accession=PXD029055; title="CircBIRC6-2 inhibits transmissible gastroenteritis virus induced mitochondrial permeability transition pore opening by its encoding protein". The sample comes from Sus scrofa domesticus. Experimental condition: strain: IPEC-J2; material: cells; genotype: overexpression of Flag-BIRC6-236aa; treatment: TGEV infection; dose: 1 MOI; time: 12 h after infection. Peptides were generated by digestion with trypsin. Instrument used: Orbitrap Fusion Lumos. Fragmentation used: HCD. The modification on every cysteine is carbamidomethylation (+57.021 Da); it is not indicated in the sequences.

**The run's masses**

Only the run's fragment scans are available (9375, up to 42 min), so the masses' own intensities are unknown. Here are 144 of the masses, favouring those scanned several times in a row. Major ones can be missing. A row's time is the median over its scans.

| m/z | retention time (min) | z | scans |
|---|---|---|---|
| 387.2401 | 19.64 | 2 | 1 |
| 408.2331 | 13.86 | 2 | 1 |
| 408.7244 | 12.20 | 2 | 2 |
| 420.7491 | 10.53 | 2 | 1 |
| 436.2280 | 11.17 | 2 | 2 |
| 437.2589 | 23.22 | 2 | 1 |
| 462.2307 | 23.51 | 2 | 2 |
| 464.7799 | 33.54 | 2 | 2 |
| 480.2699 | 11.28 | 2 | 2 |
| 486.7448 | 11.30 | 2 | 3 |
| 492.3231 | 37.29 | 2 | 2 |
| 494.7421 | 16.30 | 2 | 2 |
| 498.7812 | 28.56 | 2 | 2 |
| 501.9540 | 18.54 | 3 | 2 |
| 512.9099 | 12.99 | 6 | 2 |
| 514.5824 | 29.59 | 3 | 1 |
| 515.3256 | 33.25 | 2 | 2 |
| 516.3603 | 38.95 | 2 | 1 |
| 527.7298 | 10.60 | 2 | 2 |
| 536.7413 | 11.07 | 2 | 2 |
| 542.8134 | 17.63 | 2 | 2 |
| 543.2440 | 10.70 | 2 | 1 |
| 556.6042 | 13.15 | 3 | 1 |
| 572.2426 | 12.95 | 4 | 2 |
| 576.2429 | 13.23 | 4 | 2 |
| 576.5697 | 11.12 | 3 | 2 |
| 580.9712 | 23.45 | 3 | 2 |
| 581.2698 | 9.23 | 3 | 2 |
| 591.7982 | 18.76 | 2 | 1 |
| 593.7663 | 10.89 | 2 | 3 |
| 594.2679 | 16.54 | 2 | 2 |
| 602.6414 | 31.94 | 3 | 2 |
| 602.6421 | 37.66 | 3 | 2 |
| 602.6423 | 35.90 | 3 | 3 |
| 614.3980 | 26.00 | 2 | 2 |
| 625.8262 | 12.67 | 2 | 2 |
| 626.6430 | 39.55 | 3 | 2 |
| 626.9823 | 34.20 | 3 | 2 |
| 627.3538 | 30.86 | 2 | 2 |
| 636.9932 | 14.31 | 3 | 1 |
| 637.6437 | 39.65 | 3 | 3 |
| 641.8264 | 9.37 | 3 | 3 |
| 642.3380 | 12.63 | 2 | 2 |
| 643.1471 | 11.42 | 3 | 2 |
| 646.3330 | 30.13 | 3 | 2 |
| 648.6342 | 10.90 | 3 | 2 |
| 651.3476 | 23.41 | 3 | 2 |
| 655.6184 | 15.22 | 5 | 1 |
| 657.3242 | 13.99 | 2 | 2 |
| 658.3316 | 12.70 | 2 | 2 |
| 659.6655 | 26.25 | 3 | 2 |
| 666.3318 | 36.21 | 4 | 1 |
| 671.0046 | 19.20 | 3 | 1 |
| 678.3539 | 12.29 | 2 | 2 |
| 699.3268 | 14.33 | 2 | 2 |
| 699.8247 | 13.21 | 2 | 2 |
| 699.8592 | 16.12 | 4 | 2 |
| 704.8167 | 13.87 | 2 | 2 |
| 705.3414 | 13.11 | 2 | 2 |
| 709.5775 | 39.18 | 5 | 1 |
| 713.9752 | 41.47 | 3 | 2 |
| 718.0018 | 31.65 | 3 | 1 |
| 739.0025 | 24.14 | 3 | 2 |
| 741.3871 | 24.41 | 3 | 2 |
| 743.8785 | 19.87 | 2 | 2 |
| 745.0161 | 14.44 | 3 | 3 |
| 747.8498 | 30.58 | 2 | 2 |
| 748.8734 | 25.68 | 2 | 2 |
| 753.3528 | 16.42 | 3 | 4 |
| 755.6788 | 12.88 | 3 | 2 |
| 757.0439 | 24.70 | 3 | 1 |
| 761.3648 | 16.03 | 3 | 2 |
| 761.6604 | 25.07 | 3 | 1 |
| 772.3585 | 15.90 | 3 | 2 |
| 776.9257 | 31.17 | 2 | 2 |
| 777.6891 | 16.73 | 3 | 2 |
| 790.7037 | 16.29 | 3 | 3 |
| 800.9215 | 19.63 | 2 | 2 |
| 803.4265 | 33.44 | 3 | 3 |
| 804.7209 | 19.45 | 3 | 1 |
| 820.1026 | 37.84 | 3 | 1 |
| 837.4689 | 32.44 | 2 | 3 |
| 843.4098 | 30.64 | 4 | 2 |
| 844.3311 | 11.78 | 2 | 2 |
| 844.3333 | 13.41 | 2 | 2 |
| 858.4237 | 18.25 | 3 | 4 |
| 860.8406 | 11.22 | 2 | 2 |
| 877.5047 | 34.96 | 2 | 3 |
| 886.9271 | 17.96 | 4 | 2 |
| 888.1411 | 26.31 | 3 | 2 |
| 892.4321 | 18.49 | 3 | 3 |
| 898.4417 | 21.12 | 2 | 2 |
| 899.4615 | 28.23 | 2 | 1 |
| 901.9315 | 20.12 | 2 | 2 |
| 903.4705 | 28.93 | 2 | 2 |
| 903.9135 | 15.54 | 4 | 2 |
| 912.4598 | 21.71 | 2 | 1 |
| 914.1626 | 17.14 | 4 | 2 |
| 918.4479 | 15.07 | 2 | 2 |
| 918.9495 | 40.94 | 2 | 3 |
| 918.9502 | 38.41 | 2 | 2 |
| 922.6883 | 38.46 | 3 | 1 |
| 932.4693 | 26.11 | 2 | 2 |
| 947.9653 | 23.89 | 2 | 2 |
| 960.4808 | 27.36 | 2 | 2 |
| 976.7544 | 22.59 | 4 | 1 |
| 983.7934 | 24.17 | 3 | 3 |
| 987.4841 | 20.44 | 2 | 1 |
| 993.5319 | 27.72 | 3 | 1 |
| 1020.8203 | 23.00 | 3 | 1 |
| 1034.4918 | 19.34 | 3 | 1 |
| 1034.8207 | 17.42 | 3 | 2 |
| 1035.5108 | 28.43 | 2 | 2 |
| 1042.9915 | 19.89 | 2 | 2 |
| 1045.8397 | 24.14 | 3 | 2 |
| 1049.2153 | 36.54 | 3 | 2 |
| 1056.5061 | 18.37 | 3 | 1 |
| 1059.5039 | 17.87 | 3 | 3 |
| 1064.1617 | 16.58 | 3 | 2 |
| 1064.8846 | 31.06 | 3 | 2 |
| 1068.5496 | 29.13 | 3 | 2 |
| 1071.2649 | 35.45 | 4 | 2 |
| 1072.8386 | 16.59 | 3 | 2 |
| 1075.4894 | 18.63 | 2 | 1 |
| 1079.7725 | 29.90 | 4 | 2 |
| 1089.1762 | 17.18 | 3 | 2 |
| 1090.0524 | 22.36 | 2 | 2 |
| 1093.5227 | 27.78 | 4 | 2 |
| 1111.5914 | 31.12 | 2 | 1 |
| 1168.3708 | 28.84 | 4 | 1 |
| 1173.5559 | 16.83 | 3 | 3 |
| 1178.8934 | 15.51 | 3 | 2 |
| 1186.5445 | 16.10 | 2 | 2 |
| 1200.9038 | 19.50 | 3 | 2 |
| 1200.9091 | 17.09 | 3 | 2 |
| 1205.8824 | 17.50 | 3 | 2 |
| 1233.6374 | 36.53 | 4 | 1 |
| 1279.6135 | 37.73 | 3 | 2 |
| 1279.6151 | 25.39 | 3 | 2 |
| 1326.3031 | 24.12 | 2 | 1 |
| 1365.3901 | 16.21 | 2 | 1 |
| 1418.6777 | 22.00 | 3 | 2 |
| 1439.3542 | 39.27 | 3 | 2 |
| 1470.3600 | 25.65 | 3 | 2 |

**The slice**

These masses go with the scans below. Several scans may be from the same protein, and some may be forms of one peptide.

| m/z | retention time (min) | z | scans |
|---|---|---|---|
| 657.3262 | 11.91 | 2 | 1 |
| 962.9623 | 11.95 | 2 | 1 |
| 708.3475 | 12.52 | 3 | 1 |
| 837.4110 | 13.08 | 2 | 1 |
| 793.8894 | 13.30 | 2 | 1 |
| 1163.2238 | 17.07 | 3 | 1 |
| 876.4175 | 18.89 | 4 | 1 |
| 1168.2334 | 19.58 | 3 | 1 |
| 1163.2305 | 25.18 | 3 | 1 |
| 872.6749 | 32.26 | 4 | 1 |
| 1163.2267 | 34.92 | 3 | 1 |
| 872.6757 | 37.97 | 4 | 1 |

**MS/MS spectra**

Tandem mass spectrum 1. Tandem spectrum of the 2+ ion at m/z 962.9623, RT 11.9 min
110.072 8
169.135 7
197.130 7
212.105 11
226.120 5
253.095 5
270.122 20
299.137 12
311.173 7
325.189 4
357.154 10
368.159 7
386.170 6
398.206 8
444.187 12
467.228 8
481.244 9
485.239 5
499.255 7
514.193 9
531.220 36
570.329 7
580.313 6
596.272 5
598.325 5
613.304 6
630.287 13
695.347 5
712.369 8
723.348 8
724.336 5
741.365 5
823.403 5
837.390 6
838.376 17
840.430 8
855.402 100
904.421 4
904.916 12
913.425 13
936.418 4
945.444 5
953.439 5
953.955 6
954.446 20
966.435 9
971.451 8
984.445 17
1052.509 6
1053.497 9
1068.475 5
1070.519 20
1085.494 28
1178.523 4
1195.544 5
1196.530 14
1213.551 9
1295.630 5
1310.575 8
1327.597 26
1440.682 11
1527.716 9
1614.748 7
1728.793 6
Match: VPNSSLNQTEPQVSSSHN (prob. 99%)
Protein: Dual E2 ubiquitin-conjugating enzyme/E3 ubiquitin-protein ligase BIRC6 (A0A4X1TAP8)
Annotated peaks: 855.402 is y8 | 531.220 is y5 | 1085.494 is y10 | 1327.597 is y12 | 954.446 is prec-17(2+) | 1070.519 is b10 | 270.122 is y2 | 838.376 is y8-17 | 984.445 is y9 | 1196.530 is y11-17 | 913.425 is y17(2+) | 630.287 is y6 | 444.187 is y4 | 299.137 is PNS internal | 904.916 is y17-17(2+) | 1440.682 is y13 | 212.105 is PN internal | 357.154 is y3 | 1527.716 is y14 | 1053.497 is b10-17 | 1213.551 is y11 | 514.193 is y5-17 | 966.435 is y9-18 | 712.369 is b7 | 467.228 is b5-18 | 398.206 is b4 | 110.072 is imm(H) | 840.430 is b8 | 1310.575 is y12-17 | 499.255 is PNSSL internal | 311.173 is b3 | 197.130 is b2 | 169.135 is a2 | 1614.748 is y15 | 570.329 is a6 | 837.390 is y8-18 | 386.170 is PNSS internal | 953.955 is prec-18(2+) | 1728.793 is y16 | 1052.509 is b10-18 | 580.313 is b6-18 | 485.239 is b5 | 598.325 is b6 | 226.120 is PQ internal | 823.403 is b8-17 | 695.347 is b7-17 | 253.095 is y2-17 | 1068.475 is y10-17 | 1295.630 is b12 | 1195.544 is y11-18 | 904.421 is y17-18(2+) | 325.189 is PQV internal

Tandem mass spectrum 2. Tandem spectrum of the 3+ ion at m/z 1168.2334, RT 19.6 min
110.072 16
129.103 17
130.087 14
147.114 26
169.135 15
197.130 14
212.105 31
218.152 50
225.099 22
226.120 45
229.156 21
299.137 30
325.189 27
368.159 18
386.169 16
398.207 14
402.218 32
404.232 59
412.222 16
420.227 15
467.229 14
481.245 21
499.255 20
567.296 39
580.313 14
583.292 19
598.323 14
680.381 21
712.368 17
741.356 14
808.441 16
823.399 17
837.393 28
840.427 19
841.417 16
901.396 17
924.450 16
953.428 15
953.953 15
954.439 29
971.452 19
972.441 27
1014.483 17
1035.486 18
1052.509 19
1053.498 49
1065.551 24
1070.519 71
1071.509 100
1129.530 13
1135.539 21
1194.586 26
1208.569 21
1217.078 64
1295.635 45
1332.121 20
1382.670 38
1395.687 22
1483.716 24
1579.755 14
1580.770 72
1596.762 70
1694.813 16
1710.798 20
Match: VPNSSLNQTEPQVSSSH[Oxidation]NPTSTEEQQLYWAK (prob. 45%) / VPNSSLNQTEP[Oxidation]QVSSSHNPTSTEEQQLYWAK (prob. 15%) / VPNSSLNQTEPQVSSSHNP[Oxidation]TSTEEQQLYWAK (prob. 10%) / something unlisted (prob. 30%)
Too few site-determining ions to place the modification firmly.
Protein: Dual E2 ubiquitin-conjugating enzyme/E3 ubiquitin-protein ligase BIRC6 (A0A4X1TAP8), if the peptide is right
Annotated peaks, assuming the first: 1580.770 is y13 | 1070.519 is b10 | 1596.762 is y28(2+) | 1217.078 is y21(2+) | 404.232 is y3 | 218.152 is y2 | 1053.498 is b10-17 | 1295.635 is b12 | 226.120 is PQ internal | 567.296 is y4 | 1382.670 is y11 | 212.105 is PN internal | 299.137 is PNS internal | 325.189 is PQV internal | 147.114 is y1 | 1194.586 is y9 | 1483.716 is y12 | 1065.551 is y8 | 1208.569 is y21-17(2+) | 680.381 is y5 | 499.255 is EQQL internal | 1332.121 is y23(2+) | 840.427 is b8 | 1052.509 is b10-18 | 368.159 is EQQ-18 internal | 712.368 is b7 | 129.103 is y1-18 | 823.399 is b8-17 | 386.169 is EQQ internal | 1694.813 is y14 | 110.072 is imm(H) | 808.441 is y6 | 412.222 is PQVS internal | 169.135 is a2 | 598.323 is b6 | 197.130 is b2 | 580.313 is b6-18 | 398.207 is b4 | 130.087 is y1-17 | 467.229 is b5-18

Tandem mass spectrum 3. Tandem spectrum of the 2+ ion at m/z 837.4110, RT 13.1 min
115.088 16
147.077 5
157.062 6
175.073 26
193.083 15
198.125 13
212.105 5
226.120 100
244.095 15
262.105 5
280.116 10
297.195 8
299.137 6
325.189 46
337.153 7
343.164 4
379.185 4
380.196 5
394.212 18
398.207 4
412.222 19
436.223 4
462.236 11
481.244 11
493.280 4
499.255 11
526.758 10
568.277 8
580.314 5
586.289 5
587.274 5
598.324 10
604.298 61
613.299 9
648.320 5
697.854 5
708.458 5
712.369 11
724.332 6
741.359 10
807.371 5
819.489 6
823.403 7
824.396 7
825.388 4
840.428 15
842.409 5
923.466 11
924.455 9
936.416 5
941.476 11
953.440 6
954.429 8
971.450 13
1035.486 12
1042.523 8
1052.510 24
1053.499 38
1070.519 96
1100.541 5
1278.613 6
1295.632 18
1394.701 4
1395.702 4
Compared with scan 1, the neutral mass is about 251.10 Da lighter. Shared peaks include that scan's b4, b6, b7, b8, b10 and b12. Shifted by that mass: scan 1's y4 to 193.083 (y2 here), y5 to 280.116 (y3 here), y6 to 379.185 (y4 here), y8 to 604.298 (y6 here).
Match: VPNSSLNQTEPQVSSS (prob. 99%)
Protein: Dual E2 ubiquitin-conjugating enzyme/E3 ubiquitin-protein ligase BIRC6 (A0A4X1TAP8)
Annotated peaks: 226.120 is PQ internal | 1070.519 is b10 | 604.298 is y6 | 325.189 is PQV internal | 1053.499 is b10-17 | 175.073 is y2-18 | 1052.510 is b10-18 | 412.222 is PQVS internal | 1295.632 is b12 | 840.428 is b8 | 193.083 is y2 | 198.125 is PQ-28 internal | 923.466 is b9-18 | 712.369 is b7 | 941.476 is b9 | 499.255 is PNSSL internal | 598.324 is b6 | 280.116 is y3 | 924.455 is b9-17 | 613.299 is PNSSLN internal | 1042.523 is a10 | 823.403 is b8-17 | 1278.613 is b12-17 | 299.137 is PNS internal | 380.196 is b4-18 | 262.105 is y3-18 | 580.314 is b6-18 | 212.105 is PN internal | 586.289 is y6-18 | 587.274 is y6-17 | 398.207 is b4 | 1395.702 is b13 isotope | 379.185 is y4 | 1394.701 is b13

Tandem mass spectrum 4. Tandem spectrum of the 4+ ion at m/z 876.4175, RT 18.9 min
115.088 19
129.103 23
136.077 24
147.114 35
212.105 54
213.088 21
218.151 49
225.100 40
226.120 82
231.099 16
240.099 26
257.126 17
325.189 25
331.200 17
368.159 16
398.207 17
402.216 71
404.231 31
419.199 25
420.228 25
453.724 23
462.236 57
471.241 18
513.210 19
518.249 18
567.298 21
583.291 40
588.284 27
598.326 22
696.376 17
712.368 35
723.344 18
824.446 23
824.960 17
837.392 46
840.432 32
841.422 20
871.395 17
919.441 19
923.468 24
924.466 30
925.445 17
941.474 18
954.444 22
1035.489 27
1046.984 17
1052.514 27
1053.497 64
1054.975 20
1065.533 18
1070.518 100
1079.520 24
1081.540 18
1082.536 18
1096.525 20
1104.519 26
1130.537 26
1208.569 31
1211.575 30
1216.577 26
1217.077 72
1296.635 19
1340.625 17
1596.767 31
Match: unidentified

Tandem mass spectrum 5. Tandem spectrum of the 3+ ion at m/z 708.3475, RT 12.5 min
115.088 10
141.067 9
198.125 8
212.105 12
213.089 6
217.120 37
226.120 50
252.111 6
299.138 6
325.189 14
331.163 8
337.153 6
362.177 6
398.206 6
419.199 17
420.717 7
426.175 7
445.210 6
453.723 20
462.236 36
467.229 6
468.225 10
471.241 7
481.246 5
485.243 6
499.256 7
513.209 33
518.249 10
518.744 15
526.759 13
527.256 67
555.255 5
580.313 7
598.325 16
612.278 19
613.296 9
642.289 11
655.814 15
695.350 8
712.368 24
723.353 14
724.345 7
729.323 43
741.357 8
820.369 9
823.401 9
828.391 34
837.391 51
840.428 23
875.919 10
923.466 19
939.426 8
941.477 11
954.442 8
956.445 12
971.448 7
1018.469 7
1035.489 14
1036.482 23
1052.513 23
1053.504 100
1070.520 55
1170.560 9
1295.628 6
Compared with scan 1, this peptide measures about 198.11 Da heavier. Shared peaks include that scan's b4, b5, b6, b7, b8, b10 and b12. Moved by the same mass: scan 1's y2 to 468.225 (y4 here), y3 to 555.255 (y5 here), y4 to 642.289 (y6 here), y5 to 729.323 (y7 here), y6 to 828.391 (y8 here).
Match: VPNSSLNQTEPQVSSSHNPT (prob. 98%)
Protein: Dual E2 ubiquitin-conjugating enzyme/E3 ubiquitin-protein ligase BIRC6 (A0A4X1TAP8)
Annotated peaks: 1053.504 is y10 | 527.256 is y10(2+) | 1070.520 is b10 | 226.120 is PQ internal | 729.323 is y7 | 217.120 is y2 | 828.391 is y8 | 712.368 is b7 | 840.428 is b8 | 1036.482 is y10-17 | 1052.513 is b10-18 | 923.466 is b9-18 | 598.325 is b6 | 518.744 is y10-17(2+) | 325.189 is PQV internal | 1035.489 is y10-18 | 212.105 is PN internal | 956.445 is y9 | 941.477 is b9 | 642.289 is y6 | 468.225 is y4 | 518.249 is y10-18(2+) | 823.401 is b8-17 | 613.296 is PNSSLN internal | 331.163 is y3 | 198.125 is PQ-28 internal | 939.426 is y9-17 | 580.313 is b6-18 | 426.175 is SSHN internal | 499.256 is PNSSL internal | 485.243 is b5 | 398.206 is b4 | 467.229 is b5-18 | 252.111 is HN internal | 1295.628 is b12 | 299.138 is PNS internal | 555.255 is y5

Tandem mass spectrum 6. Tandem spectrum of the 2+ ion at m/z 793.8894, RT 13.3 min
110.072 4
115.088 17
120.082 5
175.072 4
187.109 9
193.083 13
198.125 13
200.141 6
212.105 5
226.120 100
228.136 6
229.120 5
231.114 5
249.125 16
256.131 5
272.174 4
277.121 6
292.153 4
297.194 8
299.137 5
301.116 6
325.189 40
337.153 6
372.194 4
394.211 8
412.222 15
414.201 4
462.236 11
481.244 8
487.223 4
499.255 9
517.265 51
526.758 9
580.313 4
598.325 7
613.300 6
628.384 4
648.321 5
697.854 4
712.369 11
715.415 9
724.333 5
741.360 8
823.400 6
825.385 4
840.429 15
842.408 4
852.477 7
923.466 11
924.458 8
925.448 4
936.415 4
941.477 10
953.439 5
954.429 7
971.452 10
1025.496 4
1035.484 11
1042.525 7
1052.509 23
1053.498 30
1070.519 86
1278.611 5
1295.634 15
Relative to scan 3, the neutral mass is about 87.04 Da lighter. Recurring here: that scan's b6, b7, b8, b9, b10, b12 and y2. Moved by the same mass: that scan's y6 to 517.265 (y5 here).
Match: VPNSSLNQTEPQVSS (prob. 99%)
Protein: Dual E2 ubiquitin-conjugating enzyme/E3 ubiquitin-protein ligase BIRC6 (A0A4X1TAP8)
Annotated peaks: 226.120 is PQ internal | 1070.519 is b10 | 517.265 is y5 | 325.189 is PQV internal | 1053.498 is b10-17 | 1052.509 is b10-18 | 840.429 is b8 | 412.222 is PQVS internal | 1295.634 is b12 | 193.083 is y2 | 198.125 is PQ-28 internal | 712.369 is b7 | 923.466 is b9-18 | 941.477 is b9 | 971.452 is y9-18 | 499.255 is y5-18 | 187.109 is VS internal | 924.458 is b9-17 | 598.325 is b6 | 1042.525 is a10 | 613.300 is PNSSLN internal | 823.400 is b8-17 | 228.136 is LN internal | 200.141 is LN-28 internal | 1278.611 is b12-17 | 212.105 is PN internal | 299.137 is PNS internal | 175.072 is y2-18 | 580.313 is b6-18 | 292.153 is y3

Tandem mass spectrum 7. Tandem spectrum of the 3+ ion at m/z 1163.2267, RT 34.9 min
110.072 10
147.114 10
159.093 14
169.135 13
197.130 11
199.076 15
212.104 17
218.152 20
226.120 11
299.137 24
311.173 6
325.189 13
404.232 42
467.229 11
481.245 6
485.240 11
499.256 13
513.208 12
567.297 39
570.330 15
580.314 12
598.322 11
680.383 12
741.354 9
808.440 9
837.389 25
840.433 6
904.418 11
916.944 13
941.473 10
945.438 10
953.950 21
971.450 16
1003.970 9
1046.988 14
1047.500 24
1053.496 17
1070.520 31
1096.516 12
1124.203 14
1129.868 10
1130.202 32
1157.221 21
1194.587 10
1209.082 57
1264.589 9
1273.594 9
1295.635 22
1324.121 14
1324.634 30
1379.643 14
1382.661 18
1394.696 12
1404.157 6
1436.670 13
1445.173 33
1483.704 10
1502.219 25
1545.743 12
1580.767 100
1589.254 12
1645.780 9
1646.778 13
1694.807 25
Match: VPNSSLNQTEPQVSSSHNPTSTEEQQLYWAK as its M+1 isotope (prob. 99%)
Protein: Dual E2 ubiquitin-conjugating enzyme/E3 ubiquitin-protein ligase BIRC6 (A0A4X1TAP8)
Annotated peaks: 1580.767 is y13 | 1209.082 is y21(2+) | 404.232 is y3 | 567.297 is y4 | 1445.173 is y25(2+) | 1130.202 is y30(3+) isotope | 1070.520 is b10 | 1324.634 is y23(2+) isotope | 1694.807 is y14 | 299.137 is PNS internal | 1295.635 is b12 | 953.950 is b18(2+) | 1157.221 is prec-17(3+) | 218.152 is y2 | 1382.661 is y11 | 1053.496 is b10-17 | 212.104 is PN internal | 570.330 is a6 | 1046.988 is y18(2+) | 1324.121 is y23(2+) | 159.093 is imm(W) | 1379.643 is y24-17(2+) | 169.135 is a2 | 325.189 is PQV internal | 1436.670 is y25-17(2+) | 499.256 is EQQL internal | 680.383 is y5 | 1096.516 is b21(2+) | 580.314 is b6-18 | 1394.696 is b13 | 598.322 is b6 | 467.229 is b5-18 | 226.120 is PQ internal | 197.130 is b2 | 485.240 is b5 | 1129.868 is y30(3+) | 1483.704 is y12 | 147.114 is y1 | 941.473 is b9 | 110.072 is imm(H) | 945.438 is b18-17(2+) | 1194.587 is y9 | 808.440 is y6 | 1264.589 is y22-18(2+) | 1273.594 is y22(2+) | 1645.780 is y29(2+) | 1404.157 is b26(2+) | 311.173 is b3 | 840.433 is b8

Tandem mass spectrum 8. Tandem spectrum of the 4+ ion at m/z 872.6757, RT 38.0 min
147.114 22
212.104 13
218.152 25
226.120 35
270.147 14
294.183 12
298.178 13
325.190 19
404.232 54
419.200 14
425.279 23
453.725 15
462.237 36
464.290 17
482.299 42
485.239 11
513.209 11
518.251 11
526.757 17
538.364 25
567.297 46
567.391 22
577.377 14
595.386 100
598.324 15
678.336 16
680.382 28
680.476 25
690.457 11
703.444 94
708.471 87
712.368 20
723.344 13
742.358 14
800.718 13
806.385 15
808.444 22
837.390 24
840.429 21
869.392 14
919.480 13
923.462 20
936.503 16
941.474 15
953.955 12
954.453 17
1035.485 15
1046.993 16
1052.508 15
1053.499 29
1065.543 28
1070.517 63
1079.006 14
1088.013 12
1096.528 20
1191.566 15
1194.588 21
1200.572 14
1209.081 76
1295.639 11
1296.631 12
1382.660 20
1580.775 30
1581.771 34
Match: VPNSSLNQTEPQVSSSHNPTSTEEQQLYWAK as its M+1 isotope (prob. 98%)
Protein: Dual E2 ubiquitin-conjugating enzyme/E3 ubiquitin-protein ligase BIRC6 (A0A4X1TAP8)
Annotated peaks: 1209.081 is y21(2+) | 1070.517 is b10 | 404.232 is y3 | 567.297 is y4 | 226.120 is PQ internal | 1581.771 is y13 isotope | 1580.775 is y13 | 1053.499 is b10-17 | 680.382 is y5 | 1065.543 is y8 | 218.152 is y2 | 808.444 is y6 | 147.114 is y1 | 1194.588 is y9 | 840.429 is b8 | 712.368 is b7 | 1382.660 is y11 | 1096.528 is b21(2+) | 923.462 is b9-18 | 325.190 is PQV internal | 954.453 is b18(2+) isotope | 1046.993 is y18(2+) | 936.503 is y7 | 598.324 is b6 | 941.474 is b9 | 806.385 is y21(3+) | 1052.508 is b10-18 | 1200.572 is y21-17(2+) | 742.358 is y12(2+) | 212.104 is PN internal | 919.480 is y7-17 | 1088.013 is b21-17(2+) | 953.955 is b18(2+) | 1295.639 is b12 | 485.239 is b5

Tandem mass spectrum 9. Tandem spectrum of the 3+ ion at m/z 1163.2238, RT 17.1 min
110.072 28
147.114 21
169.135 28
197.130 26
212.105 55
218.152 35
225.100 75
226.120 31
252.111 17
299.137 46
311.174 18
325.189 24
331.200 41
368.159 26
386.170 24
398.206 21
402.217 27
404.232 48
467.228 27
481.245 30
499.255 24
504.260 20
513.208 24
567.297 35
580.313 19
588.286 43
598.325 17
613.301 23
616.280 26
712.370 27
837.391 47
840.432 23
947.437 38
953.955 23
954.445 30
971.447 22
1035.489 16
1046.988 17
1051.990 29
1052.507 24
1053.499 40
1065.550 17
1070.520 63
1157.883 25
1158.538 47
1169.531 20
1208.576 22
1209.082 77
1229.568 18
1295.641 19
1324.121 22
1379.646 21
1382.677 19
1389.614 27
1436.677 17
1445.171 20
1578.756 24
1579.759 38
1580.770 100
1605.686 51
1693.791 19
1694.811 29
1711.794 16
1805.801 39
Match: VPNSSLNQTEPQVSSSHNPTSTEEQQLYWAK as its M+1 isotope (prob. 90%)
Protein: Dual E2 ubiquitin-conjugating enzyme/E3 ubiquitin-protein ligase BIRC6 (A0A4X1TAP8)
Annotated peaks: 1580.770 is y13 | 1209.082 is y21(2+) | 225.100 is SH internal | 1070.520 is b10 | 212.105 is PN internal | 404.232 is y3 | 299.137 is PNS internal | 1053.499 is b10-17 | 1579.759 is y28-18(2+) | 218.152 is y2 | 567.297 is y4 | 226.120 is PQ internal | 1694.811 is y14 | 169.135 is a2 | 110.072 is imm(H) | 712.370 is b7 | 467.228 is b5-18 | 368.159 is EQQ-18 internal | 197.130 is b2 | 386.170 is EQQ internal | 499.255 is EQQL internal | 325.189 is PQV internal | 1052.507 is b10-18 | 953.955 is b18(2+) | 840.432 is b8 | 613.301 is PNSSLN internal | 1324.121 is y23(2+) | 147.114 is y1 | 398.206 is b4 | 1379.646 is y24-17(2+) | 1445.171 is y25(2+) | 1295.641 is b12 | 1382.677 is y11 | 580.313 is b6-18 | 311.174 is b3 | 252.111 is HN internal | 1436.677 is y25-17(2+) | 1046.988 is y18(2+) | 1065.550 is y8 | 598.325 is b6

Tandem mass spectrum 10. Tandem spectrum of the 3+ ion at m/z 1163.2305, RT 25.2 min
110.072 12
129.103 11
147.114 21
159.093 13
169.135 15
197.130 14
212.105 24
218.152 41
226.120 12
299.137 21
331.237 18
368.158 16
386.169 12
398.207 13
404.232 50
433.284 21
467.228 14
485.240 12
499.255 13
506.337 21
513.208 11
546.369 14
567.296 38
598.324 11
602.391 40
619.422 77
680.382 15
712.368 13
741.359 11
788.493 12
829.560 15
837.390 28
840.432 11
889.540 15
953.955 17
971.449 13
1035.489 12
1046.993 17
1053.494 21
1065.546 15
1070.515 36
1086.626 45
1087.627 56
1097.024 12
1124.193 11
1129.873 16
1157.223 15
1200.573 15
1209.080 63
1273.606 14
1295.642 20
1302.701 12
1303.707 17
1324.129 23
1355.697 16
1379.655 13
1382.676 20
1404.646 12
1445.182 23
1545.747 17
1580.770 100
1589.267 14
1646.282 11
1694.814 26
Match: VPNSSLNQTEPQVSSSHNPTSTEEQQLYWAK as its M+1 isotope (prob. 99%)
Protein: Dual E2 ubiquitin-conjugating enzyme/E3 ubiquitin-protein ligase BIRC6 (A0A4X1TAP8)
Annotated peaks: 1580.770 is y13 | 1209.080 is y21(2+) | 404.232 is y3 | 218.152 is y2 | 567.296 is y4 | 1070.515 is b10 | 1694.814 is y14 | 212.105 is PN internal | 1445.182 is y25(2+) | 1324.129 is y23(2+) | 1053.494 is b10-17 | 147.114 is y1 | 299.137 is PNS internal | 1382.676 is y11 | 1295.642 is b12 | 953.955 is b18(2+) | 1046.993 is y18(2+) | 1129.873 is y30(3+) | 368.158 is EQQ-18 internal | 680.382 is y5 | 1200.573 is y21-17(2+) | 1065.546 is y8 | 1157.223 is prec-17(3+) | 169.135 is a2 | 467.228 is b5-18 | 197.130 is b2 | 1273.606 is y22(2+) | 712.368 is b7 | 159.093 is imm(W) | 398.207 is b4 | 1379.655 is y24-17(2+) | 499.255 is EQQL internal | 386.169 is EQQ internal | 226.120 is PQ internal | 485.240 is b5 | 110.072 is imm(H) | 129.103 is y1-18 | 840.432 is b8 | 598.324 is b6

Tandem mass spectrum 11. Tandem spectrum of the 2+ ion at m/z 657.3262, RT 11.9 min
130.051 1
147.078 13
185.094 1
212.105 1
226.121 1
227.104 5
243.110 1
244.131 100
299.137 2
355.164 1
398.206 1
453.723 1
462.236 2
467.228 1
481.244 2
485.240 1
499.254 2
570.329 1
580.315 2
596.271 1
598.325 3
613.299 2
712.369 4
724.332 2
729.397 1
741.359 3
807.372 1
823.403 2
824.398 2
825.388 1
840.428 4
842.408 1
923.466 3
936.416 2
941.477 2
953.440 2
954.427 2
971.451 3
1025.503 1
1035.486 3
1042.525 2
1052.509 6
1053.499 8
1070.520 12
Compared with scan 6, this peptide measures about 273.13 Da lighter. Recurring here: that scan's b6, b7, b8, b9 and b10.
Match: VPNSSLNQTEPQ (prob. 99%)
Protein: Dual E2 ubiquitin-conjugating enzyme/E3 ubiquitin-protein ligase BIRC6 (A0A4X1TAP8)
Annotated peaks: 244.131 is y2 | 147.078 is y1 | 1070.520 is b10 | 1053.499 is b10-17 | 1052.509 is b10-18 | 227.104 is y2-17 | 712.369 is b7 | 840.428 is b8 | 923.466 is b9-18 | 598.325 is b6 | 613.299 is PNSSLN internal | 1042.525 is a10 | 823.403 is b8-17 | 941.477 is b9 | 499.254 is PNSSL internal | 299.137 is PNS internal | 580.315 is b6-18 | 226.121 is y2-18 | 212.105 is PN internal | 355.164 is y3-18 | 485.240 is b5 | 467.228 is b5-18 | 130.051 is y1-17 | 398.206 is b4 | 243.110 is NQ internal | 570.329 is a6

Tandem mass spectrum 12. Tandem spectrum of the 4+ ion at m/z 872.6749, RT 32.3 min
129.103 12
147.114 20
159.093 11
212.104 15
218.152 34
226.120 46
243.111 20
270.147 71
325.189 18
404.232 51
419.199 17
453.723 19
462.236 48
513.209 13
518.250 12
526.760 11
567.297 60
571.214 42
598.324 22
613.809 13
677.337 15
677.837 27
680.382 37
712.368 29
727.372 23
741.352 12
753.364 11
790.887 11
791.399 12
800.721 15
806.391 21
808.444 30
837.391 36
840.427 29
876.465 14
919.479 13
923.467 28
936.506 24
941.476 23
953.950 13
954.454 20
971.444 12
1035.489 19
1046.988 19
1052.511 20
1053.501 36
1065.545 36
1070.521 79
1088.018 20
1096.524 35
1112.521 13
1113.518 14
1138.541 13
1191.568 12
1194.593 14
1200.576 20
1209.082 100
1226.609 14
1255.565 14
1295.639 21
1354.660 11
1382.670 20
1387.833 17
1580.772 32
Match: VPNSSLNQTEPQVSSSHNPTSTEEQQLYWAK as its M+1 isotope (prob. 98%)
Protein: Dual E2 ubiquitin-conjugating enzyme/E3 ubiquitin-protein ligase BIRC6 (A0A4X1TAP8)
Annotated peaks: 1209.082 is y21(2+) | 1070.521 is b10 | 567.297 is y4 | 404.232 is y3 | 226.120 is PQ internal | 680.382 is y5 | 1053.501 is b10-17 | 1065.545 is y8 | 1096.524 is b21(2+) | 218.152 is y2 | 1580.772 is y13 | 808.444 is y6 | 712.368 is b7 | 840.427 is b8 | 923.467 is b9-18 | 936.506 is y7 | 941.476 is b9 | 598.324 is b6 | 806.391 is y21(3+) | 1295.639 is b12 | 954.454 is b18(2+) isotope | 243.111 is NQ internal | 1200.576 is y21-17(2+) | 1088.018 is b21-17(2+) | 1052.511 is b10-18 | 147.114 is y1 | 1382.670 is y11 | 1046.988 is y18(2+) | 325.189 is PQV internal | 212.104 is PN internal | 1194.593 is y9 | 953.950 is b18(2+) | 1138.541 is b22-17(2+) | 919.479 is y7-17 | 129.103 is y1-18 | 790.887 is y13(2+) | 159.093 is imm(W)

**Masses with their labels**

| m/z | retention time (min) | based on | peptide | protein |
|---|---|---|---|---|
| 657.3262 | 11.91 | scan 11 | VPNSSLNQTEPQ | Dual E2 ubiquitin-conjugating enzyme/E3 ubiquitin-protein ligase BIRC6 (A0A4X1TAP8) |
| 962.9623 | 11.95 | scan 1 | VPNSSLNQTEPQVSSSHN | Dual E2 ubiquitin-conjugating enzyme/E3 ubiquitin-protein ligase BIRC6 (A0A4X1TAP8) |
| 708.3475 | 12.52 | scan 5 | VPNSSLNQTEPQVSSSHNPT | Dual E2 ubiquitin-conjugating enzyme/E3 ubiquitin-protein ligase BIRC6 (A0A4X1TAP8) |
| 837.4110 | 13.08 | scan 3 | VPNSSLNQTEPQVSSS | Dual E2 ubiquitin-conjugating enzyme/E3 ubiquitin-protein ligase BIRC6 (A0A4X1TAP8) |
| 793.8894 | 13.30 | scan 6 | VPNSSLNQTEPQVSS | Dual E2 ubiquitin-conjugating enzyme/E3 ubiquitin-protein ligase BIRC6 (A0A4X1TAP8) |
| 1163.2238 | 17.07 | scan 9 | VPNSSLNQTEPQVSSSHNPTSTEEQQLYWAK as its M+1 isotope | Dual E2 ubiquitin-conjugating enzyme/E3 ubiquitin-protein ligase BIRC6 (A0A4X1TAP8) |
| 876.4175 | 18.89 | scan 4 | no label | - |
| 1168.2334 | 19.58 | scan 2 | VPNSSLNQTEPQVSSSH[Oxidation]NPTSTEEQQLYWAK (only a guess) | Dual E2 ubiquitin-conjugating enzyme/E3 ubiquitin-protein ligase BIRC6 (A0A4X1TAP8), if the peptide is right |
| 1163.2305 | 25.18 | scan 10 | VPNSSLNQTEPQVSSSHNPTSTEEQQLYWAK as its M+1 isotope | Dual E2 ubiquitin-conjugating enzyme/E3 ubiquitin-protein ligase BIRC6 (A0A4X1TAP8) |
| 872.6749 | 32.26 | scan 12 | VPNSSLNQTEPQVSSSHNPTSTEEQQLYWAK as its M+1 isotope | Dual E2 ubiquitin-conjugating enzyme/E3 ubiquitin-protein ligase BIRC6 (A0A4X1TAP8) |
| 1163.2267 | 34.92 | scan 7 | VPNSSLNQTEPQVSSSHNPTSTEEQQLYWAK as its M+1 isotope | Dual E2 ubiquitin-conjugating enzyme/E3 ubiquitin-protein ligase BIRC6 (A0A4X1TAP8) |
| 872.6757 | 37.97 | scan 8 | VPNSSLNQTEPQVSSSHNPTSTEEQQLYWAK as its M+1 isotope | Dual E2 ubiquitin-conjugating enzyme/E3 ubiquitin-protein ligase BIRC6 (A0A4X1TAP8) |

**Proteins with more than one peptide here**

- Scans 1, 3, 5, 6, 7, 8, 9, 10, 11 and 12: 6 peptides of Dual E2 ubiquitin-conjugating enzyme/E3 ubiquitin-protein ligase BIRC6 (A0A4X1TAP8). These scans cover residues 4292-4322 of its 4888 residues. Scan 2 may belong here too.